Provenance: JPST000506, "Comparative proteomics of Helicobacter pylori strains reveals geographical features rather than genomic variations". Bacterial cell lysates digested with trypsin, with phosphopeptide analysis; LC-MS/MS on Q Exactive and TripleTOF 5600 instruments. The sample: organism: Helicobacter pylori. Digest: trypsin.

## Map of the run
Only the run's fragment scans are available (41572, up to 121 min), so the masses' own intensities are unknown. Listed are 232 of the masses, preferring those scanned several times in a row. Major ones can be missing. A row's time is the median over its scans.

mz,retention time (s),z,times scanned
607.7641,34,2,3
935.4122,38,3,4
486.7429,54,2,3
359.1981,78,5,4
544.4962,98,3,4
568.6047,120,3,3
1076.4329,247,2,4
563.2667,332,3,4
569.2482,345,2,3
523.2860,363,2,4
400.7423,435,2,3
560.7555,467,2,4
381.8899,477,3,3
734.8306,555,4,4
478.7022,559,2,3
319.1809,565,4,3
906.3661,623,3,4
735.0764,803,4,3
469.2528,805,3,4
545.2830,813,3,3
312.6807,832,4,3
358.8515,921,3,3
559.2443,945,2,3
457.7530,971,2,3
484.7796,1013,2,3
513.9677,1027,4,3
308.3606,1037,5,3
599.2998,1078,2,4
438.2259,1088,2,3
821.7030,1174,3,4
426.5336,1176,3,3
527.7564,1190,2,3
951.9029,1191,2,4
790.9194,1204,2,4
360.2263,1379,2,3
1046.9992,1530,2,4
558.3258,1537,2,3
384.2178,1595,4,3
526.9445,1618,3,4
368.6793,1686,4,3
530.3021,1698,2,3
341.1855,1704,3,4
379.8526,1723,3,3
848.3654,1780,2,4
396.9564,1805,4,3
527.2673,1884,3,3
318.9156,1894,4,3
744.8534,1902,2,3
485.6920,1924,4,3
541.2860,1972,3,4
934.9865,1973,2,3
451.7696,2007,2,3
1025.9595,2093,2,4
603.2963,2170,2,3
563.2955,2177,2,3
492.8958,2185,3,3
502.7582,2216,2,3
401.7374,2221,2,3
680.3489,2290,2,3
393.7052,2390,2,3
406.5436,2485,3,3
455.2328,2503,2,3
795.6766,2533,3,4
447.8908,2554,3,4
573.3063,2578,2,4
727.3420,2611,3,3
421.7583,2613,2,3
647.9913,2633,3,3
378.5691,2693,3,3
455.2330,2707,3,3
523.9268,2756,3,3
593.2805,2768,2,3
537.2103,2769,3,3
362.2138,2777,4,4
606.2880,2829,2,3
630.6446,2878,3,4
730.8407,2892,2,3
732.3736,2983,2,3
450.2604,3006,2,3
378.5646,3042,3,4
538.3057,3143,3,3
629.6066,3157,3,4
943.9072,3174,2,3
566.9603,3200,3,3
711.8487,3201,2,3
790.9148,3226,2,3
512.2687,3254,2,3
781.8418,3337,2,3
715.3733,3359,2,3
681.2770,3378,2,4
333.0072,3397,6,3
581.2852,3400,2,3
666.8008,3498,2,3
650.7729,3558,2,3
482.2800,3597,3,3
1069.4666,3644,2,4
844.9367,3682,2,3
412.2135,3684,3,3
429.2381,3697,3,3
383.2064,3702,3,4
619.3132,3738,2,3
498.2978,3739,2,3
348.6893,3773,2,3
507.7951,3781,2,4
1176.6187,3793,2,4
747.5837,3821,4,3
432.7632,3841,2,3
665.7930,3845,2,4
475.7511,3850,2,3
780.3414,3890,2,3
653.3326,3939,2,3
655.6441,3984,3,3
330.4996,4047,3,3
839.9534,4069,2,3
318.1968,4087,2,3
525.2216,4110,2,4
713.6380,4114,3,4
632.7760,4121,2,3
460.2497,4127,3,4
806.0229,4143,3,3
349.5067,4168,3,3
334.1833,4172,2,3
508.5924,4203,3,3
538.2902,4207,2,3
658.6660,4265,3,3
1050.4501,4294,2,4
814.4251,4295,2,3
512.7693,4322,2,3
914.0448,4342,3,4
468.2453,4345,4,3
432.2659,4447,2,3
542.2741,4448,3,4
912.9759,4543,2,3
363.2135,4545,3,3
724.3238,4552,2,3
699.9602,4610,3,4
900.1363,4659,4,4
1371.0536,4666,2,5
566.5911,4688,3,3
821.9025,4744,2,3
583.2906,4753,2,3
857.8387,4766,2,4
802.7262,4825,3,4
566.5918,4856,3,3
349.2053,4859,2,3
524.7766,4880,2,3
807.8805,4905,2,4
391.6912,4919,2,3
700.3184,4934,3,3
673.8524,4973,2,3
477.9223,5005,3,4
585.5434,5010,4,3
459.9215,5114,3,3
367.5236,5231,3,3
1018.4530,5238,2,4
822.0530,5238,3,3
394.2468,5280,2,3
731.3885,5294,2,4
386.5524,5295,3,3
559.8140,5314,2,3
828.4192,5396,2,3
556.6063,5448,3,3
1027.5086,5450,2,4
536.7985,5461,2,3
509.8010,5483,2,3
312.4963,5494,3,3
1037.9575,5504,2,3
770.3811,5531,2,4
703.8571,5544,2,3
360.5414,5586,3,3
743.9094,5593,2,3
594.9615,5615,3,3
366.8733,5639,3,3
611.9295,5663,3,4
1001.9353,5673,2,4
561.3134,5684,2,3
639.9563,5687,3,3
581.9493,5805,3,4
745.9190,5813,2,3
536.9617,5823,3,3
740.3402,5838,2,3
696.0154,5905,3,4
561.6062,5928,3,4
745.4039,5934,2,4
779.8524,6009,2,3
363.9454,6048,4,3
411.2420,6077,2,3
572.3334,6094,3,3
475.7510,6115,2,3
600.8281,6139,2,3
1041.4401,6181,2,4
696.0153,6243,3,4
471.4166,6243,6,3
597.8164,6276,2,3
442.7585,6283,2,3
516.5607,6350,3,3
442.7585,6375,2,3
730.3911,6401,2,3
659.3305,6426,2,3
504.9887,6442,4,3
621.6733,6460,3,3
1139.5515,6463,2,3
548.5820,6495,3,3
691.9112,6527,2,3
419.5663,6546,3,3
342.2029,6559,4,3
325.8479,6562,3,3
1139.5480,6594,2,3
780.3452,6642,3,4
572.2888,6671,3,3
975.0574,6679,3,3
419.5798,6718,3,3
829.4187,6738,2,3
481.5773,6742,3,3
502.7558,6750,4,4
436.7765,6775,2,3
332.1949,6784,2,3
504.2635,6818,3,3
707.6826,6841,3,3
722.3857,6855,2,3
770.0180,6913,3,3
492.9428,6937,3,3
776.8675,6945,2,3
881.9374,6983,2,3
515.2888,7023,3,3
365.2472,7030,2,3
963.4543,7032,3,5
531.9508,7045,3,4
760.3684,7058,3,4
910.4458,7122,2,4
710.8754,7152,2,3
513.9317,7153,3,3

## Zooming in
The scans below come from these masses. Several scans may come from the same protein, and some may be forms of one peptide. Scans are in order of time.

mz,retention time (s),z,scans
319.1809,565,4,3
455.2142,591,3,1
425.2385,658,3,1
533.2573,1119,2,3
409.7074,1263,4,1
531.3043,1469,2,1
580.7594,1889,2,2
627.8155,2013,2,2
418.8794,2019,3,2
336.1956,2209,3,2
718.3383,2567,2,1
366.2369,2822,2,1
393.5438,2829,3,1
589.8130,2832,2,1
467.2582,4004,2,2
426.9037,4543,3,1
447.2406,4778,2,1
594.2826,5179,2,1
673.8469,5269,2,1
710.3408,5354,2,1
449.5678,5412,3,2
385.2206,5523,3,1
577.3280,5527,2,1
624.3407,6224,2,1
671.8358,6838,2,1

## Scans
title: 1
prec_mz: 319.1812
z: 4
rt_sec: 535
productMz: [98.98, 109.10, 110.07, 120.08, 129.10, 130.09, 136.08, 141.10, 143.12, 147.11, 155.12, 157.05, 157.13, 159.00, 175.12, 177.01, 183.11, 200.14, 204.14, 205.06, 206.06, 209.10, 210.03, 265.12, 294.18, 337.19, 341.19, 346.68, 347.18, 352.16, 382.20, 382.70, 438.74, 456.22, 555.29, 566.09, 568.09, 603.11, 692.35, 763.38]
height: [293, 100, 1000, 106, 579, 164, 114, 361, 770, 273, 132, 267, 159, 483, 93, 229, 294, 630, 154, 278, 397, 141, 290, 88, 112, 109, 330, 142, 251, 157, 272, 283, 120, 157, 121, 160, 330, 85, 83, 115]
Interpreted peaks: [(110.07, "H immonium"), (129.10, "y1-H2O+"), (130.09, "y1-NH3+"), (147.11, "y1+"), (200.14, "a2+"), (204.14, "y2+"), (341.19, "y3+"), (346.68, "y6++"), (352.16, "internal HVD"), (382.20, "y7++"), (438.74, "y8++"), (456.22, "y4+"), (555.29, "y5+"), (692.35, "y6+"), (763.38, "y7+")]
Best match: NIAVIAHVDHGK (0.99)

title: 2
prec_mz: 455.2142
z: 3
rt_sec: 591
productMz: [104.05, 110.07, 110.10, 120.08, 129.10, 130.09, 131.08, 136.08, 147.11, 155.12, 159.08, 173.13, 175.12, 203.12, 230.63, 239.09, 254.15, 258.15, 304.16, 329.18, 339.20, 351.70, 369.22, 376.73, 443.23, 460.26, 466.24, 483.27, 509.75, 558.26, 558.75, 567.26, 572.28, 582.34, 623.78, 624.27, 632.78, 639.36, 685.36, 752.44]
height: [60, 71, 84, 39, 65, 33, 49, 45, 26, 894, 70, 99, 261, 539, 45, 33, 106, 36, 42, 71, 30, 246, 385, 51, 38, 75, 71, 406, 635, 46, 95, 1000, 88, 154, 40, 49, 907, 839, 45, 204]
Interpreted peaks: [(104.05, "M immonium"), (175.12, "y1+"), (203.12, "a2+"), (230.63, "y3++"), (304.16, "y2+"), (351.70, "y5++"), (443.23, "y3-NH3+"), (460.26, "y3+"), (466.24, "y7++"), (509.75, "y8++"), (558.26, "y9-H2O++"), (558.75, "y9-NH3++"), (567.26, "y9++"), (572.28, "y4-NH3+"), (623.78, "y10-H2O++"), (624.27, "y10-NH3++"), (632.78, "y10++"), (685.36, "y5-NH3+")]
Best match: VMDSNDLERER (0.99)
Probably mixed in: ASLGVNPPR, charge 2, m/z 455.76; its peaks: b2+ 159.08, b4+ 329.18, y3+ 369.22, y4+ 483.27, y5+ 582.34, y6+ 639.36, y7+ 752.44

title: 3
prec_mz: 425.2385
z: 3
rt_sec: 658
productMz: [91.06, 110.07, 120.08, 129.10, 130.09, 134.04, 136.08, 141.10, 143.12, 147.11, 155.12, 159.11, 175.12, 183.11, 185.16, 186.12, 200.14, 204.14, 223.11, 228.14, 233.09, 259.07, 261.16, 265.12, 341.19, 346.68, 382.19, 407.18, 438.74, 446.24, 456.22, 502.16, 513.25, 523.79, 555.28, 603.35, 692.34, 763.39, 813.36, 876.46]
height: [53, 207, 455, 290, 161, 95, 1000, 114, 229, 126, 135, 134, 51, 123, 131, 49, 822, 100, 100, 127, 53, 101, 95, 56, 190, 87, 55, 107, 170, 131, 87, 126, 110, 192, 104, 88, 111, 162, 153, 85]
The same neutral mass as scan 1, in a different charge state, but 2 min later. The peaks in common include that scan's y3+, y4+, y5+, y6+, y6++, y7+, y7++ and y8++.
Interpreted peaks: [(110.07, "H immonium"), (129.10, "y1-H2O+"), (130.09, "y1-NH3+"), (147.11, "y1+"), (186.12, "y2-H2O+"), (200.14, "a2+"), (204.14, "y2+"), (228.14, "b2+"), (341.19, "y3+"), (346.68, "y6++"), (382.19, "y7++"), (438.74, "y8++"), (456.22, "y4+"), (523.79, "y10++"), (555.28, "y5+"), (692.34, "y6+"), (763.39, "y7+"), (876.46, "y8+")]
Best match: NIAVIAHVDHGK (0.99)

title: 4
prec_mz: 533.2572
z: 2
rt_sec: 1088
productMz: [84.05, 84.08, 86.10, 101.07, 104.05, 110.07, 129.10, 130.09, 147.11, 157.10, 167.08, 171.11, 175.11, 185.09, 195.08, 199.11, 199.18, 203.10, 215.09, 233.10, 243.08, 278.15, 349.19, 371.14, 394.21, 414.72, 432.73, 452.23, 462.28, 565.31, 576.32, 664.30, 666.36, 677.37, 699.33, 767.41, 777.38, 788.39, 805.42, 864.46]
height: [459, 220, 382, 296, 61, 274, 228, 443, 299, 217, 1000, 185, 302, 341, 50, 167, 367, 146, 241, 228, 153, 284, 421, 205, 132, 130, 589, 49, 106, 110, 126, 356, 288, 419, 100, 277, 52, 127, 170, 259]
Interpreted peaks: [(84.05, "E-H2O immonium"), (84.08, "K-NH3 immonium"), (86.10, "L/I immonium"), (101.07, "Q immonium"), (104.05, "M immonium"), (129.10, "y1-H2O+"), (130.09, "y1-NH3+"), (147.11, "y1+"), (233.10, "a2+"), (243.08, "b2-H2O+"), (278.15, "y2+"), (349.19, "y3+"), (371.14, "b3-H2O+"), (394.21, "y7-H2O++"), (462.28, "y4+"), (576.32, "y5+"), (677.37, "y6+"), (788.39, "y7-NH3+"), (805.42, "y7+")]
Best match: EMQTNIAMK (0.99)
Probably mixed in: TTPTTLNYR, charge 2, m/z 533.78; its peaks: b2+ 203.10, y3+ 452.23, y4+ 565.31, y5+ 666.36, y6+ 767.41, y7+ 864.46

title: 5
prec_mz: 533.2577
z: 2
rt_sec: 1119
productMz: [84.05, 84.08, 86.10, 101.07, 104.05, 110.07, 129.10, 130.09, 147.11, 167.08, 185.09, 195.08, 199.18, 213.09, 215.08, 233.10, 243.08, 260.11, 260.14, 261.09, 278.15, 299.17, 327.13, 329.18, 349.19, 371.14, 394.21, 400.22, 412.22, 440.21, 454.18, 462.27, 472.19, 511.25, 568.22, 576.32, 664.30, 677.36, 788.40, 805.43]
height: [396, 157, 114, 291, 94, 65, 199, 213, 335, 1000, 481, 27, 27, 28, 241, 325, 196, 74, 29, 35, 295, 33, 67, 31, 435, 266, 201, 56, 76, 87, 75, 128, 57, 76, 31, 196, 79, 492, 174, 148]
Same precursor as scan 4. Recurring here: scan 4's y1+, y2+, y3+, y4+, y5+, y6+ and y7+.
Interpreted peaks: [(84.05, "E-H2O immonium"), (84.08, "K-NH3 immonium"), (86.10, "L/I immonium"), (101.07, "Q immonium"), (104.05, "M immonium"), (129.10, "y1-H2O+"), (130.09, "y1-NH3+"), (147.11, "y1+"), (233.10, "a2+"), (243.08, "b2-H2O+"), (260.11, "internal MQ"), (260.14, "y2-H2O+"), (261.09, "b2+"), (278.15, "y2+"), (299.17, "internal NIA"), (329.18, "internal TNI"), (349.19, "y3+"), (371.14, "b3-H2O+"), (394.21, "y7-H2O++"), (400.22, "internal TNIA"), (462.27, "y4+"), (472.19, "b4-H2O+"), (576.32, "y5+"), (677.36, "y6+"), (788.40, "y7-NH3+"), (805.43, "y7+")]
Best match: EMQTNIAMK (0.99)

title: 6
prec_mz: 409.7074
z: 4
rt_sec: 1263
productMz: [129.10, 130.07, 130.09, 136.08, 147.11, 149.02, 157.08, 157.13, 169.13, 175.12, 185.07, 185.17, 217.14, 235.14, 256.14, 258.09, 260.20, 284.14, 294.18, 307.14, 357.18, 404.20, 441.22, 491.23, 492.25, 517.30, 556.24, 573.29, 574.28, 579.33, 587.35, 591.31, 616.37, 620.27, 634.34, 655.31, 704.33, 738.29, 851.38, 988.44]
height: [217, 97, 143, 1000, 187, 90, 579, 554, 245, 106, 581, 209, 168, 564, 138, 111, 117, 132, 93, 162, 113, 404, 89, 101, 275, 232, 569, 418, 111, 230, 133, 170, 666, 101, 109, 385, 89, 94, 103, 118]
Interpreted peaks: [(129.10, "y1-H2O+"), (130.09, "y1-NH3+"), (147.11, "y1+"), (157.13, "a2+"), (307.14, "y2+"), (404.20, "y3+"), (491.23, "y4+"), (573.29, "b10++"), (620.27, "y10++"), (738.29, "y6+"), (851.38, "y7+"), (988.44, "y8+")]
Best match: AIVLNHHLSC(cam)SPC(cam)K (0.99)

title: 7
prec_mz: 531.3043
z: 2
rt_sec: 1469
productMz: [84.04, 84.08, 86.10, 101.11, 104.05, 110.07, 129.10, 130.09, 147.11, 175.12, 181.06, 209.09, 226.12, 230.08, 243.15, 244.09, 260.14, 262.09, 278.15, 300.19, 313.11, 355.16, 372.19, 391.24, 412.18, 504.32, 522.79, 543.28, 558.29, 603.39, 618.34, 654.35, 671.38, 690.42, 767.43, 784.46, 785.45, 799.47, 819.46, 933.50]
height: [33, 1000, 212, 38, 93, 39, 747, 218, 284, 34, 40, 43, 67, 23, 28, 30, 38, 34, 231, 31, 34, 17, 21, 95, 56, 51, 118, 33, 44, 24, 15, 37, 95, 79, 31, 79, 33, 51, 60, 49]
Interpreted peaks: [(84.04, "E-H2O immonium"), (84.08, "K-NH3 immonium"), (86.10, "L/I immonium"), (101.11, "a1+"), (104.05, "M immonium"), (129.10, "y1-H2O+"), (130.09, "y1-NH3+"), (147.11, "y1+"), (226.12, "b2-NH3+"), (243.15, "b2+"), (244.09, "internal NE"), (260.14, "y2-H2O+"), (278.15, "y2+"), (300.19, "internal SVL"), (355.16, "b3-NH3+"), (372.19, "b3+"), (391.24, "y3+"), (504.32, "y4+"), (522.79, "prec-NH3++"), (558.29, "b5+"), (603.39, "y5+"), (654.35, "b6-NH3+"), (671.38, "b6+"), (690.42, "y6+"), (767.43, "b7-NH3+"), (784.46, "b7+"), (819.46, "y7+"), (933.50, "y8+")]
Best match: KNESVLLMK (0.99)

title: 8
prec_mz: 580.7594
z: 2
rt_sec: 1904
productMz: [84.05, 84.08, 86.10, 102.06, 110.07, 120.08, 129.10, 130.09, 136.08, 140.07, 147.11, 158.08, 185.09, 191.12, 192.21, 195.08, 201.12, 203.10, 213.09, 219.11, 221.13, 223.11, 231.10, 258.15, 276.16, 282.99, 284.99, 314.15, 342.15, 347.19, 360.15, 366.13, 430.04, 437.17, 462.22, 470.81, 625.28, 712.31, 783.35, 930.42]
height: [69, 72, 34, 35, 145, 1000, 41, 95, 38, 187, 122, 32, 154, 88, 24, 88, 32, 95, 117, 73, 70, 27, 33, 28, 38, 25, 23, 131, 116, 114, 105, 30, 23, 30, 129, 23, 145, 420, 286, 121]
Interpreted peaks: [(84.05, "E-H2O immonium"), (84.08, "K-NH3 immonium"), (102.06, "a1+"), (120.08, "F immonium"), (129.10, "y1-H2O+"), (130.09, "y1-NH3+"), (136.08, "Y immonium"), (147.11, "y1+"), (191.12, "internal FA-CO"), (203.10, "a2+"), (213.09, "b2-H2O+"), (219.11, "internal FA"), (231.10, "b2+"), (258.15, "y2-H2O+"), (276.16, "y2+"), (347.19, "y3+"), (360.15, "b3-H2O+"), (366.13, "internal SYD"), (437.17, "internal ASYD"), (462.22, "y4+"), (625.28, "y5+"), (712.31, "y6+"), (783.35, "y7+"), (930.42, "y8+")]
Best match: ETFASYDAEK (0.99)

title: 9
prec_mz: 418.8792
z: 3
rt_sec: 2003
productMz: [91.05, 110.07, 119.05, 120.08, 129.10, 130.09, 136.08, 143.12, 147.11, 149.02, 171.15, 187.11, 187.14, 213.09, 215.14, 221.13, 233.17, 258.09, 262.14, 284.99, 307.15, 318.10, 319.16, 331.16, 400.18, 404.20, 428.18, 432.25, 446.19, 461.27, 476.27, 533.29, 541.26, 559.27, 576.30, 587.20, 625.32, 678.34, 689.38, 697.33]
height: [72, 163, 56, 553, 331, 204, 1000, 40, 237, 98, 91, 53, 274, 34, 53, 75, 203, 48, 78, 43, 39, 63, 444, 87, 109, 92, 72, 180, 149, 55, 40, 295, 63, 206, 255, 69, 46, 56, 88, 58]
Interpreted peaks: [(129.10, "y1-H2O+"), (130.09, "y1-NH3+"), (136.08, "Y immonium"), (147.11, "y1+"), (187.14, "internal TI-CO"), (215.14, "internal TI"), (262.14, "y2+"), (318.10, "internal SDD"), (319.16, "y3+"), (331.16, "b3+"), (428.18, "b4-H2O+"), (432.25, "y4+"), (446.19, "b4+"), (533.29, "y5+"), (541.26, "b5-H2O+"), (559.27, "b5+"), (678.34, "y6-H2O+")]
Best match: KSDDLYTIGDK (0.99)

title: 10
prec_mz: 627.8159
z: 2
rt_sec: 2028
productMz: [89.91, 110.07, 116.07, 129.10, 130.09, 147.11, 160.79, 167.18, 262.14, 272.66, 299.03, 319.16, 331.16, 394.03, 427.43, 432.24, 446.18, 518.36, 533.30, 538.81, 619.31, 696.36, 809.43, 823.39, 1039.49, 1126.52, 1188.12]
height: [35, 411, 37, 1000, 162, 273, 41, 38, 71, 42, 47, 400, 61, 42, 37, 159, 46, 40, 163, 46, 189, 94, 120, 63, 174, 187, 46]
Same neutral mass as scan 9, in a different charge state and at about the same time. The peaks in common include that scan's b3+, b4+, y1+, y2+, y3+, y4+ and y5+.
Interpreted peaks: [(129.10, "y1-H2O+"), (130.09, "y1-NH3+"), (147.11, "y1+"), (262.14, "y2+"), (319.16, "y3+"), (331.16, "b3+"), (432.24, "y4+"), (446.18, "b4+"), (533.30, "y5+"), (619.31, "prec-NH3++"), (696.36, "y6+"), (809.43, "y7+"), (823.39, "b7+"), (1039.49, "y9+"), (1126.52, "y10+")]
Best match: KSDDLYTIGDK (0.99)

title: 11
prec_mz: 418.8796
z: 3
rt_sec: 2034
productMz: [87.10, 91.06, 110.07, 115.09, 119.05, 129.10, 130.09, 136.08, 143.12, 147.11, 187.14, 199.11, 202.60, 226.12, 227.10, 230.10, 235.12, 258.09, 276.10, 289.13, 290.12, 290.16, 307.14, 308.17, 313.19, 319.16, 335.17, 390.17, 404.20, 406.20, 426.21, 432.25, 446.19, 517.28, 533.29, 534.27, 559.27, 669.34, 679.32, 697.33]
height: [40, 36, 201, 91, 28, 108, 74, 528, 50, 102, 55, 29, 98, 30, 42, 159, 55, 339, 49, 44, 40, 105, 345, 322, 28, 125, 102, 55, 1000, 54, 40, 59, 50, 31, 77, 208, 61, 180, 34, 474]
Same neutral mass as scan 10, in a different charge state and at about the same time. Shared peaks include that scan's b4+, y1+, y3+, y4+ and y5+.
Interpreted peaks: [(129.10, "y1-H2O+"), (130.09, "y1-NH3+"), (136.08, "Y immonium"), (147.11, "y1+"), (199.11, "b2-NH3+"), (319.16, "y3+"), (432.25, "y4+"), (446.19, "b4+"), (533.29, "y5+"), (559.27, "b5+")]
Best match: KSDDLYTIGDK (0.99)

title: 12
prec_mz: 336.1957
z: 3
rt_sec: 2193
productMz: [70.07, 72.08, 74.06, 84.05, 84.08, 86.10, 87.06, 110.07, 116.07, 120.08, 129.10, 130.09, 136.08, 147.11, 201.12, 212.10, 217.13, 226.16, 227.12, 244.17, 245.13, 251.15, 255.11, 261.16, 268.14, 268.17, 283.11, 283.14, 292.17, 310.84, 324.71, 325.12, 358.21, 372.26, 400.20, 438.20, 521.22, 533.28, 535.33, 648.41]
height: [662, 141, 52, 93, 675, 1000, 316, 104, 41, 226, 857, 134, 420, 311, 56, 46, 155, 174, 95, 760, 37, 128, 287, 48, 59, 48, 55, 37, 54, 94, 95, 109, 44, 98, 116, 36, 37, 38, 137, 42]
Interpreted peaks: [(70.07, "P immonium"), (74.06, "y1++"), (84.08, "K-NH3 immonium"), (86.10, "L/I immonium"), (87.06, "a1+"), (120.08, "F immonium"), (129.10, "y1-H2O+"), (130.09, "y1-NH3+"), (136.08, "Y immonium"), (147.11, "y1+"), (212.10, "b2+"), (217.13, "internal PF-CO"), (226.16, "y2-H2O+"), (244.17, "y2+"), (245.13, "internal PF"), (261.16, "internal FL"), (268.17, "y4++"), (292.17, "internal YK"), (324.71, "y5++"), (358.21, "internal PFL"), (372.26, "y3+"), (535.33, "y4+"), (648.41, "y5+")]
Best match: NPFLYKPK (0.99)

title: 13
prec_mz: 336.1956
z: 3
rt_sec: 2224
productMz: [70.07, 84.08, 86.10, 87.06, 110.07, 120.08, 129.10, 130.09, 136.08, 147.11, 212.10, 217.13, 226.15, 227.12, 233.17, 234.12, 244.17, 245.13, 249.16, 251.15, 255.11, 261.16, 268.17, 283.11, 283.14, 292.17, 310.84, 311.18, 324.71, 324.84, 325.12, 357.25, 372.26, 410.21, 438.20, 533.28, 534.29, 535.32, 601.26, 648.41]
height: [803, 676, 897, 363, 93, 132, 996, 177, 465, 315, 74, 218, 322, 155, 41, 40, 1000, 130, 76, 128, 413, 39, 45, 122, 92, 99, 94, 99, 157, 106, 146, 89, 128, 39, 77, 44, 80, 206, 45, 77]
Same precursor as scan 12. Recurring here: scan 12's b2+, y1+, y2+, y3+, y4+, y4++, y5+ and y5++.
Interpreted peaks: [(70.07, "P immonium"), (84.08, "K-NH3 immonium"), (86.10, "L/I immonium"), (87.06, "a1+"), (120.08, "F immonium"), (129.10, "y1-H2O+"), (130.09, "y1-NH3+"), (136.08, "Y immonium"), (147.11, "y1+"), (212.10, "b2+"), (217.13, "internal PF-CO"), (226.15, "y2-H2O+"), (244.17, "y2+"), (245.13, "internal PF"), (268.17, "y4++"), (292.17, "internal YK"), (324.71, "y5++"), (372.26, "y3+"), (535.32, "y4+"), (648.41, "y5+")]
Best match: NPFLYKPK (0.99)

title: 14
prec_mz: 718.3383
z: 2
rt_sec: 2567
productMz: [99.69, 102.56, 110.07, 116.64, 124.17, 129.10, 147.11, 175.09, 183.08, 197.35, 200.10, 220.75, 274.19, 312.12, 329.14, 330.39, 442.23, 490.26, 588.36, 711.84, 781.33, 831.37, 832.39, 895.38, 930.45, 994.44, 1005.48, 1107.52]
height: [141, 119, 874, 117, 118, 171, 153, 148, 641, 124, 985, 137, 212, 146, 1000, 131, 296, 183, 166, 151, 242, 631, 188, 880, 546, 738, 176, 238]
Interpreted peaks: [(183.08, "b2-NH3+"), (200.10, "b2+"), (274.19, "y2+"), (312.12, "b3-NH3+"), (329.14, "b3+"), (442.23, "b4+"), (781.33, "y6+"), (831.37, "y7-CH4SO+"), (895.38, "y7+"), (930.45, "y8-CH4SO+"), (994.44, "y8+"), (1107.52, "y9+")]
Best match: AQELVNAC(cam)M(ox)EVR (0.99)

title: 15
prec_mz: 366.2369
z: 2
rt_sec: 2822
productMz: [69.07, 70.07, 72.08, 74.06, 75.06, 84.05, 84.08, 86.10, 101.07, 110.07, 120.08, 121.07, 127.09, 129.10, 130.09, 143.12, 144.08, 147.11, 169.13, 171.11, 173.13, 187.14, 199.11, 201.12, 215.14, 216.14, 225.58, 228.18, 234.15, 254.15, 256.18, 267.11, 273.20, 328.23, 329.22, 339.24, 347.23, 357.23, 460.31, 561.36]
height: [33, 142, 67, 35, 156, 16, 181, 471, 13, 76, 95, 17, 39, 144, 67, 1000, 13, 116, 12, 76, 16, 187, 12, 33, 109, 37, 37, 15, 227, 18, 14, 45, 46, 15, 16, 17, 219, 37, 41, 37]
Interpreted peaks: [(74.06, "T immonium"), (84.08, "K-NH3 immonium"), (86.10, "L/I immonium"), (129.10, "y1-H2O+"), (130.09, "y1-NH3+"), (143.12, "a2+"), (147.11, "y1+"), (171.11, "b2+"), (173.13, "internal LS-CO"), (187.14, "internal IT-CO"), (201.12, "internal LS"), (215.14, "internal IT"), (216.14, "y2-H2O+"), (234.15, "y2+"), (254.15, "b3-H2O+"), (328.23, "internal ITI"), (329.22, "y3-H2O+"), (347.23, "y3+"), (357.23, "prec-H2O++"), (460.31, "y4+"), (561.36, "y5+")]
Best match: GITILSK (0.99)

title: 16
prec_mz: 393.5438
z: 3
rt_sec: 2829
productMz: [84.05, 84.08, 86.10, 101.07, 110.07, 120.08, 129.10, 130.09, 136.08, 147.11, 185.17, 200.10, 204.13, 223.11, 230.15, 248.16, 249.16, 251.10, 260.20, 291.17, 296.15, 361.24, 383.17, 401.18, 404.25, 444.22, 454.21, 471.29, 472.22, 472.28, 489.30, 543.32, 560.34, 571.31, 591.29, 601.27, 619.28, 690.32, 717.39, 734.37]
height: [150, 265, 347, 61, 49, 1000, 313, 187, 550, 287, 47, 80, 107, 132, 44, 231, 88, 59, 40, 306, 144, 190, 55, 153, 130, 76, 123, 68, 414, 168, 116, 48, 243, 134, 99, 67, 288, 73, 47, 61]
Interpreted peaks: [(84.05, "E-H2O immonium"), (84.08, "K-NH3 immonium"), (86.10, "L/I immonium"), (101.07, "Q immonium"), (120.08, "F immonium"), (129.10, "y1-H2O+"), (130.09, "y1-NH3+"), (147.11, "y1+"), (200.10, "internal AQ"), (230.15, "y2-H2O+"), (248.16, "y2+"), (361.24, "y3+"), (383.17, "b3-H2O+"), (401.18, "b3+"), (444.22, "a4+"), (454.21, "b4-H2O+"), (471.29, "y4-H2O+"), (472.22, "b4+"), (472.28, "y4-NH3+"), (489.30, "y4+"), (560.34, "y5+"), (591.29, "a5+"), (601.27, "b5-H2O+"), (619.28, "b5+"), (690.32, "b6+")]
Best match: ERDAFAQLTK (0.99)

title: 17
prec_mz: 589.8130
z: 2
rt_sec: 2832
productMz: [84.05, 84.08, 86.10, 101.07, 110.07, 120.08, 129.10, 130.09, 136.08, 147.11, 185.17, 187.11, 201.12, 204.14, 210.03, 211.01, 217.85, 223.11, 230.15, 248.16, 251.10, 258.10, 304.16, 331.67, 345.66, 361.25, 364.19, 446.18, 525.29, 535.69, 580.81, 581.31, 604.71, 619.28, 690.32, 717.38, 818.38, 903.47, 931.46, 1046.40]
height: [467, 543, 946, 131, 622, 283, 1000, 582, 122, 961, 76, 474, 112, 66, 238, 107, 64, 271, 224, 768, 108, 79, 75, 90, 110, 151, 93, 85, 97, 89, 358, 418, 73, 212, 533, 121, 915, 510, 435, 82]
Same neutral mass as scan 16, at another charge and at about the same time. The peaks in common include that scan's b5+, b6+, y1+, y2+ and y3+.
Interpreted peaks: [(84.05, "E-H2O immonium"), (84.08, "K-NH3 immonium"), (86.10, "L/I immonium"), (101.07, "Q immonium"), (120.08, "F immonium"), (129.10, "y1-H2O+"), (130.09, "y1-NH3+"), (147.11, "y1+"), (230.15, "y2-H2O+"), (248.16, "y2+"), (345.66, "b6++"), (361.25, "y3+"), (525.29, "y9++"), (580.81, "prec-H2O++"), (581.31, "prec-NH3++"), (619.28, "b5+"), (690.32, "b6+"), (818.38, "b7+"), (903.47, "a8+"), (931.46, "b8+")]
Best match: ERDAFAQLTK (0.99)

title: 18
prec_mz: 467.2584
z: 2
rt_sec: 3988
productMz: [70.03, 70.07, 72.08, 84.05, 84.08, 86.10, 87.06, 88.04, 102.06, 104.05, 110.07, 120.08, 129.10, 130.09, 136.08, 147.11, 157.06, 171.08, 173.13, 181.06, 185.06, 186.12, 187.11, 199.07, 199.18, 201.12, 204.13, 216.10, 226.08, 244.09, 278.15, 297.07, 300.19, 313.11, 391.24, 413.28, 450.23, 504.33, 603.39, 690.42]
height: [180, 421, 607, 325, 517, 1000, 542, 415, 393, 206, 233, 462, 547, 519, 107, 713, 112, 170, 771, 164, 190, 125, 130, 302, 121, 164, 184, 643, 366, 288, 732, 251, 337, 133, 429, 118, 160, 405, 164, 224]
Compared with scan 7, this peptide measures about 128.09 Da lighter. Recurring here: that scan's y1+, y2+, y3+, y4+, y5+ and y6+. Shifted by that mass: that scan's b3+ to 244.09 (b2+ here).
Interpreted peaks: [(72.08, "V immonium"), (84.05, "E-H2O immonium"), (84.08, "K-NH3 immonium"), (86.10, "L/I immonium"), (87.06, "a1+"), (102.06, "E immonium"), (104.05, "M immonium"), (129.10, "y1-H2O+"), (130.09, "y1-NH3+"), (147.11, "y1+"), (187.11, "internal SV"), (216.10, "a2+"), (226.08, "b2-H2O+"), (244.09, "b2+"), (278.15, "y2+"), (300.19, "internal SVL"), (313.11, "b3-H2O+"), (391.24, "y3+"), (413.28, "internal SVLL"), (504.33, "y4+"), (603.39, "y5+"), (690.42, "y6+")]
Best match: NESVLLMK (0.98)

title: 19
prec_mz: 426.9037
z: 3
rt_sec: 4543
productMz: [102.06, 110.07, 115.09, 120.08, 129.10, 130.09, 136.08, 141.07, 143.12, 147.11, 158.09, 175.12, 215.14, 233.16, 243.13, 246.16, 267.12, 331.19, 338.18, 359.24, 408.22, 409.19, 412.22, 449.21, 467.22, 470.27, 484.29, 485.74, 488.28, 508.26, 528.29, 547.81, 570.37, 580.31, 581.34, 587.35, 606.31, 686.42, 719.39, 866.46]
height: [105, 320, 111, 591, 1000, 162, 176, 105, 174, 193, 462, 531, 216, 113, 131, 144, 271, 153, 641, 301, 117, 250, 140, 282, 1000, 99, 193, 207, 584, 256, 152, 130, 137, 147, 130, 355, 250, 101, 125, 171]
Interpreted peaks: [(102.06, "E immonium"), (120.08, "F immonium"), (129.10, "y1-H2O+"), (130.09, "y1-NH3+"), (147.11, "y1+"), (215.14, "a2+"), (243.13, "b2+"), (606.31, "y5+"), (719.39, "y6+"), (866.46, "y7+")]
Best match: IEAVFIDDTKK (0.99)

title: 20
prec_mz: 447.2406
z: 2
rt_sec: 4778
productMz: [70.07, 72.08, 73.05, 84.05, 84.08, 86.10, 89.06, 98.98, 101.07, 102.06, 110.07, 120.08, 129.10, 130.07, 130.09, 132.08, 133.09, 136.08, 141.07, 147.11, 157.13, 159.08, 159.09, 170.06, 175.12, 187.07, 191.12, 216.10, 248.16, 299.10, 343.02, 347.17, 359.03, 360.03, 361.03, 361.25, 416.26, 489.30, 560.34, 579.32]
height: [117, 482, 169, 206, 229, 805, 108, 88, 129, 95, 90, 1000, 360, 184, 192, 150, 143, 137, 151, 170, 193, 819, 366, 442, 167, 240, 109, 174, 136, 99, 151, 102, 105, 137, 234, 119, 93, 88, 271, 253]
Against scan 16, this peptide measures about 285.14 Da lighter. Recurring here: scan 16's y1+, y2+, y3+, y4+ and y5+. Shifted by that mass: that scan's b4+ to 187.07 (b2+ here).
Interpreted peaks: [(84.05, "Q-NH3 immonium"), (84.08, "K-NH3 immonium"), (86.10, "L/I immonium"), (101.07, "Q immonium"), (120.08, "F immonium"), (129.10, "y1-H2O+"), (130.09, "y1-NH3+"), (147.11, "y1+"), (159.08, "a2+"), (187.07, "b2+"), (248.16, "y2+"), (347.17, "internal FAQ"), (361.25, "y3+"), (489.30, "y4+"), (560.34, "y5+")]
Best match: DAFAQLTK (0.99)

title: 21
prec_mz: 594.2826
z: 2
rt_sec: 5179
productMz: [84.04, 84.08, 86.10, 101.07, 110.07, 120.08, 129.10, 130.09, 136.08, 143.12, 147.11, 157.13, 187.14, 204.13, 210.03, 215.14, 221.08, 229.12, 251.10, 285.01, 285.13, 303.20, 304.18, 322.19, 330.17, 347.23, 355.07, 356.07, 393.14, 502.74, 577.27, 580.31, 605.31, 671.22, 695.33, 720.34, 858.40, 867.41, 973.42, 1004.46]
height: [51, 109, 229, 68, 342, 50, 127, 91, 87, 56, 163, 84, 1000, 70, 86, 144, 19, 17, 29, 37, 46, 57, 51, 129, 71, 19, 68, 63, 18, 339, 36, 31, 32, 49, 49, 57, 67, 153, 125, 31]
Interpreted peaks: [(84.08, "K-NH3 immonium"), (86.10, "L/I immonium"), (129.10, "y1-H2O+"), (130.09, "y1-NH3+"), (136.08, "Y immonium"), (147.11, "y1+"), (187.14, "a2+"), (204.13, "y2+"), (215.14, "b2+"), (229.12, "internal LD"), (303.20, "y3+"), (330.17, "b3+"), (393.14, "internal YDN"), (580.31, "y5+"), (695.33, "y6+"), (858.40, "y7+"), (973.42, "y8+")]
Best match: TLDYDNYVGK (0.99)

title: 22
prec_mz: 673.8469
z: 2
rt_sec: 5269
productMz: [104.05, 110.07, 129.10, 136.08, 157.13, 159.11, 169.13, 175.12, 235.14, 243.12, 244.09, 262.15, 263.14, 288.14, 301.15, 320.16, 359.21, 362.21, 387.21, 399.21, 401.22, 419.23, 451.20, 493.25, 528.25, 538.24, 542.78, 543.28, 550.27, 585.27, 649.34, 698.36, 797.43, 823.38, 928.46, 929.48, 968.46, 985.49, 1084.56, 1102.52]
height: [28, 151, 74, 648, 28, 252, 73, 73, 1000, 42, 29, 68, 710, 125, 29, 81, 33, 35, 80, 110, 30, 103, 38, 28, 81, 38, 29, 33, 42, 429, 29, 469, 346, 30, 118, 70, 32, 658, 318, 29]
Interpreted peaks: [(104.05, "M immonium"), (110.07, "H immonium"), (136.08, "Y immonium"), (175.12, "y1+"), (235.14, "a2+"), (262.15, "y2+"), (263.14, "b2+"), (288.14, "internal VGM"), (320.16, "internal YVG"), (362.21, "b3+"), (387.21, "internal VGMV"), (399.21, "y3+"), (401.22, "internal GMVI"), (419.23, "b4+"), (451.20, "internal YVGM"), (493.25, "y9++"), (528.25, "y4+"), (542.78, "y10++"), (543.28, "b10++"), (550.27, "b5+"), (585.27, "y5+"), (649.34, "b6+"), (698.36, "y6+"), (797.43, "y7+"), (928.46, "y8+"), (968.46, "y9-NH3+"), (985.49, "y9+"), (1084.56, "y10+")]
Best match: VYVGMVIGEHSR (0.99)

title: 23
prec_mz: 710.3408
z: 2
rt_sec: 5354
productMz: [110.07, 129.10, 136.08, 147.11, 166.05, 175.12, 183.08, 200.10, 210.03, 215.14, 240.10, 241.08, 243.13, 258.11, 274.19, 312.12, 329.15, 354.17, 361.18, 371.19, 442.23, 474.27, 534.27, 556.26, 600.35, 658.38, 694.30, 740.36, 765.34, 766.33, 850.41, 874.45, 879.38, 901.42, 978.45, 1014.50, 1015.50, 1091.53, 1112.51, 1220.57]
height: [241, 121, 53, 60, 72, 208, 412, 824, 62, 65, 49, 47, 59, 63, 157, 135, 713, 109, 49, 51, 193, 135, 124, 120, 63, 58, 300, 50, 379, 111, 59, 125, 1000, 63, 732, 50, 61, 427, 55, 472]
Relative to scan 14, this peptide measures about 16.00 Da lighter. Recurring here: scan 14's b2+, b3+, b4+ and y2+. Shifted by that mass: scan 14's y6+ to 765.34, y7+ to 879.38, y8+ to 978.45, y9+ to 1091.53.
Interpreted peaks: [(175.12, "y1+"), (183.08, "b2-NH3+"), (200.10, "b2+"), (215.14, "internal EL-CO"), (240.10, "internal QE-H2O"), (243.13, "internal EL"), (258.11, "internal QE"), (274.19, "y2+"), (312.12, "b3-NH3+"), (329.15, "b3+"), (371.19, "internal QEL"), (442.23, "b4+"), (534.27, "y4+"), (694.30, "y5+"), (765.34, "y6+"), (879.38, "y7+"), (978.45, "y8+"), (1091.53, "y9+"), (1220.57, "y10+")]
Best match: AQELVNAC(cam)MEVR (0.99)

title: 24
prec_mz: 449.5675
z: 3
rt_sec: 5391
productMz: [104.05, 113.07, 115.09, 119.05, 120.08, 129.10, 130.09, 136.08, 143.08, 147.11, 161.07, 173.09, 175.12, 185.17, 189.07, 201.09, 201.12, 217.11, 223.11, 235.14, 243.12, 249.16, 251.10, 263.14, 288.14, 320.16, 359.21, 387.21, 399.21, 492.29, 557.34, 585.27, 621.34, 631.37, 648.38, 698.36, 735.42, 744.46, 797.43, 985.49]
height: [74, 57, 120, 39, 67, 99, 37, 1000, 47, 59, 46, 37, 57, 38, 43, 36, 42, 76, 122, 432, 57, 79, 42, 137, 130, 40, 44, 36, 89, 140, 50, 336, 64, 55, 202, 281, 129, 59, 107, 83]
Same neutral mass as scan 22, at another charge, but 2 min later. The peaks in common include that scan's b2+, y1+, y3+, y5+, y6+, y7+ and y9+.
Interpreted peaks: [(104.05, "M immonium"), (136.08, "Y immonium"), (161.07, "internal GM-CO"), (175.12, "y1+"), (189.07, "internal GM"), (235.14, "a2+"), (263.14, "b2+"), (288.14, "internal VGM"), (320.16, "internal YVG"), (387.21, "internal VGMV"), (399.21, "y3+"), (585.27, "y5+"), (698.36, "y6+"), (797.43, "y7+"), (985.49, "y9+")]
Best match: VYVGMVIGEHSR (0.99)

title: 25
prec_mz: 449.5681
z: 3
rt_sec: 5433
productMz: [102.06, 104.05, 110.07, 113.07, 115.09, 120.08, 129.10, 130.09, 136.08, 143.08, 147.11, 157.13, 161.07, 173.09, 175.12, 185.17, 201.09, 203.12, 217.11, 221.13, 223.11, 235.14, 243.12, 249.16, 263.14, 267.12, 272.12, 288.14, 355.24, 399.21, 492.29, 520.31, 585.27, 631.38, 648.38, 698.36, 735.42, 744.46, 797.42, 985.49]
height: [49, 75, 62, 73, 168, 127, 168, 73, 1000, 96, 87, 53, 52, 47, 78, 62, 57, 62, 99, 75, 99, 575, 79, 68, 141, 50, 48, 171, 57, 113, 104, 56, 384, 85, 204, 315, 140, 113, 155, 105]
The same precursor as scan 24. The peaks in common include that scan's b2+, y1+, y3+, y5+, y6+, y7+ and y9+.
Interpreted peaks: [(102.06, "E immonium"), (104.05, "M immonium"), (110.07, "H immonium"), (136.08, "Y immonium"), (175.12, "y1+"), (235.14, "a2+"), (263.14, "b2+"), (288.14, "internal VGM"), (399.21, "y3+"), (585.27, "y5+"), (698.36, "y6+"), (797.42, "y7+"), (985.49, "y9+")]
Best match: VYVGMVIGEHSR (0.99)

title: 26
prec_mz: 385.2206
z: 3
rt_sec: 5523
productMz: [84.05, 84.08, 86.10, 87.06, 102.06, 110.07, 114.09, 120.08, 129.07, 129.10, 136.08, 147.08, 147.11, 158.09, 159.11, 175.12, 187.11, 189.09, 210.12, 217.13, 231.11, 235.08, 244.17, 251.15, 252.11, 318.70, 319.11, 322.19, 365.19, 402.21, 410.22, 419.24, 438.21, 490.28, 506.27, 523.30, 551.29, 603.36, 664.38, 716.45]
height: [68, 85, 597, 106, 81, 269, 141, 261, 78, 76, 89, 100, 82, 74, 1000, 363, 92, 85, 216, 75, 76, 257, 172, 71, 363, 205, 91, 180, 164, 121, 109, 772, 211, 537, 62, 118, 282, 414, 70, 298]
Interpreted peaks: [(86.10, "L/I immonium"), (87.06, "N immonium"), (110.07, "H immonium"), (120.08, "F immonium"), (158.09, "y1-NH3+"), (159.11, "a2+"), (175.12, "y1+"), (187.11, "b2+"), (210.12, "y3++"), (251.15, "internal HL"), (252.11, "internal NH"), (322.19, "y2+"), (365.19, "internal NHL"), (402.21, "y3-NH3+"), (410.22, "a4+"), (419.24, "y3+"), (438.21, "b4+"), (490.28, "y4+"), (523.30, "a5+"), (551.29, "b5+"), (603.36, "y5+"), (664.38, "b6+"), (716.45, "y6+")]
Best match: SVNHLIAPFR (0.99)

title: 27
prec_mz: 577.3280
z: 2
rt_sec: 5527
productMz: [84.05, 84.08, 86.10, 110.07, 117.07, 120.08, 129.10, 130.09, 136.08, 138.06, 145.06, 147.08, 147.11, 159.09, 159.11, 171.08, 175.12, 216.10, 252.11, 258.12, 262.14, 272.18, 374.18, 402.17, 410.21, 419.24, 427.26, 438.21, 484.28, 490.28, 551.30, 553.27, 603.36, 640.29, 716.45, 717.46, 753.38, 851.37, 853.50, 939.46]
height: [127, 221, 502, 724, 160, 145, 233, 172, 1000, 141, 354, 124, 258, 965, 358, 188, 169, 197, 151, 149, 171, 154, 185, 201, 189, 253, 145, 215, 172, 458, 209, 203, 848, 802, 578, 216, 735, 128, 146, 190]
Same neutral mass as scan 26, in a different charge state and at about the same time. Shared peaks include that scan's b4+, b5+, y1+, y3+, y4+, y5+ and y6+.
Interpreted peaks: [(86.10, "L/I immonium"), (110.07, "H immonium"), (120.08, "F immonium"), (159.11, "a2+"), (175.12, "y1+"), (410.21, "a4+"), (419.24, "y3+"), (427.26, "y7++"), (438.21, "b4+"), (484.28, "y8++"), (490.28, "y4+"), (551.30, "b5+"), (603.36, "y5+"), (716.45, "y6+"), (853.50, "y7+")]
Best match: SVNHLIAPFR (0.99)
Probably mixed in: SGAWLSYQDK, charge 2, m/z 577.78; its peaks: b2+ 145.06, y1+ 147.11, b3+ 216.10, y2+ 262.14, y4+ 553.27, y5+ 640.29, y6+ 753.38, y7+ 939.46

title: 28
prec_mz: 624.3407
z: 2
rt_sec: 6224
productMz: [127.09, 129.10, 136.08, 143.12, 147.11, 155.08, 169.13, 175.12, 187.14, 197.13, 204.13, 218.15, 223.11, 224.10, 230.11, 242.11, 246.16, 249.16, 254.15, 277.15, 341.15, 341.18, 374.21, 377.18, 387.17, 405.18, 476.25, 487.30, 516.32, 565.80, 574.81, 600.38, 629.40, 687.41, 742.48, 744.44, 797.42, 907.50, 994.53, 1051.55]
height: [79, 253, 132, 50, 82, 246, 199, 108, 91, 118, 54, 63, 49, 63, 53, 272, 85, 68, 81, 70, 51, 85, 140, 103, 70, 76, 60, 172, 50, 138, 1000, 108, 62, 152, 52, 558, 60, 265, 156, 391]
Interpreted peaks: [(127.09, "internal PG-CO"), (136.08, "Y immonium"), (155.08, "internal PG"), (169.13, "a2+"), (175.12, "y1+"), (197.13, "b2+"), (224.10, "internal PGS-H2O"), (242.11, "internal PGS"), (246.16, "y2+"), (254.15, "b3+"), (341.18, "b4+"), (374.21, "y3+"), (405.18, "internal PGSY"), (487.30, "y4+"), (565.80, "y11-H2O++"), (574.81, "y11++"), (600.38, "y5+"), (687.41, "y6+"), (744.44, "y7+"), (907.50, "y8+"), (994.53, "y9+"), (1051.55, "y10+")]
Best match: VPGSYGSLIQAR (0.99)

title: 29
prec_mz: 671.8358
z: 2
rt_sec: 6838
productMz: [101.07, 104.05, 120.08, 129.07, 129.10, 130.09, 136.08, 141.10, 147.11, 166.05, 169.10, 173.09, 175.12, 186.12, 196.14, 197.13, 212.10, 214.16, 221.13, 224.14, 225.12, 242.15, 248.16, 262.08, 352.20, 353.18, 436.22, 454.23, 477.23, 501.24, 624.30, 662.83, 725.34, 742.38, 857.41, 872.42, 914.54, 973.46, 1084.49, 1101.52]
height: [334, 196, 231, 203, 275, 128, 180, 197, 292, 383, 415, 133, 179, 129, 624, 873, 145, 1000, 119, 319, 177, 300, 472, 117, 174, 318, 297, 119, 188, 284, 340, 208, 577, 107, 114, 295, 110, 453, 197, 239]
Interpreted peaks: [(101.07, "a1+"), (120.08, "F immonium"), (129.10, "y1-H2O+"), (130.09, "y1-NH3+"), (147.11, "y1+"), (214.16, "a2+"), (224.14, "b2-H2O+"), (225.12, "b2-NH3+"), (242.15, "b2+"), (248.16, "y2+"), (352.20, "b3-H2O+"), (353.18, "b3-NH3+"), (454.23, "b4-NH3+"), (477.23, "y4+"), (624.30, "y5+"), (662.83, "prec-H2O++"), (725.34, "y6+"), (872.42, "y7+"), (973.46, "y8+"), (1084.49, "y9-NH3+"), (1101.52, "y9+")]
Best match: QIQTFTFNDTK (0.99)

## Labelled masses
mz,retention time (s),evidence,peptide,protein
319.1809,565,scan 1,NIAVIAHVDHGK,bipA
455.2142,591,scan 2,VMDSNDLERER,bipA
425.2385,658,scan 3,NIAVIAHVDHGK,bipA
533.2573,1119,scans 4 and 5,EMQTNIAMK,bipA
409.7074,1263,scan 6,AIVLNHHLSC(cam)SPC(cam)K,lipopolysaccharide heptosyltransferase II (A0A1A9HF26)
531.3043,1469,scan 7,KNESVLLMK,bipA
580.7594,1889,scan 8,ETFASYDAEK,hypD
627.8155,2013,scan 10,KSDDLYTIGDK,Lipoprotein (A0ABD7CCB1)
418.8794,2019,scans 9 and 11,KSDDLYTIGDK,Lipoprotein (A0ABD7CCB1)
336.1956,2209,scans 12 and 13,NPFLYKPK,Lipoprotein (A0ABD7CCB1)
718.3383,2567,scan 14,AQELVNAC(cam)M(ox)EVR,hypD
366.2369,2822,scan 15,GITILSK,bipA
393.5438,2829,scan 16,ERDAFAQLTK,Lipoprotein (A0ABD7CCB1)
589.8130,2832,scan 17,ERDAFAQLTK,Lipoprotein (A0ABD7CCB1)
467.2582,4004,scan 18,NESVLLMK,bipA
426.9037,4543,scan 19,IEAVFIDDTKK,lipopolysaccharide heptosyltransferase II (A0A1A9HF26)
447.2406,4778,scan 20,DAFAQLTK,Lipoprotein (A0ABD7CCB1)
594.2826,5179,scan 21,TLDYDNYVGK,bipA
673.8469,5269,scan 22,VYVGMVIGEHSR,bipA
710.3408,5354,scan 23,AQELVNAC(cam)MEVR,hypD
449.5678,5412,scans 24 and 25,VYVGMVIGEHSR,bipA
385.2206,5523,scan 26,SVNHLIAPFR,hypD
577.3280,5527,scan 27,SVNHLIAPFR,hypD
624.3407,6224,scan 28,VPGSYGSLIQAR,hypD
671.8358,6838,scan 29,QIQTFTFNDTK,Lipoprotein (A0ABD7CCB1)

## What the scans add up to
- Scans 1, 2, 3, 4, 5, 7, 15, 18, 21, 22, 24 and 25: 8 peptides of Large ribosomal subunit assembly factor BipA (bipA, O25225). These scans cover residues 6-17, 41-58, 210-219, 232-240, 337-345 and 515-526 of its 599 residues.
- Scans 6 and 19: 2 peptides of lipopolysaccharide heptosyltransferase II (AA977_05505, A0A1A9HF26). These scans cover residues 59-69 and 302-315 of its 349 residues.
- Scans 8, 14, 23, 26, 27 and 28: 4 peptides of Hydrogenase formation protein HypD (hypD, A0ABD7CCK4). These scans cover residues 2-11, 101-112, 265-276 and 296-305 of its 370 residues.
- Scans 9, 10, 11, 12, 13, 16, 17, 20 and 29: 5 peptides of Lipoprotein (HGK51_04080, A0ABD7CCB1). These scans cover residues 69-78, 124-131, 186-196 and 232-242 of its 294 residues.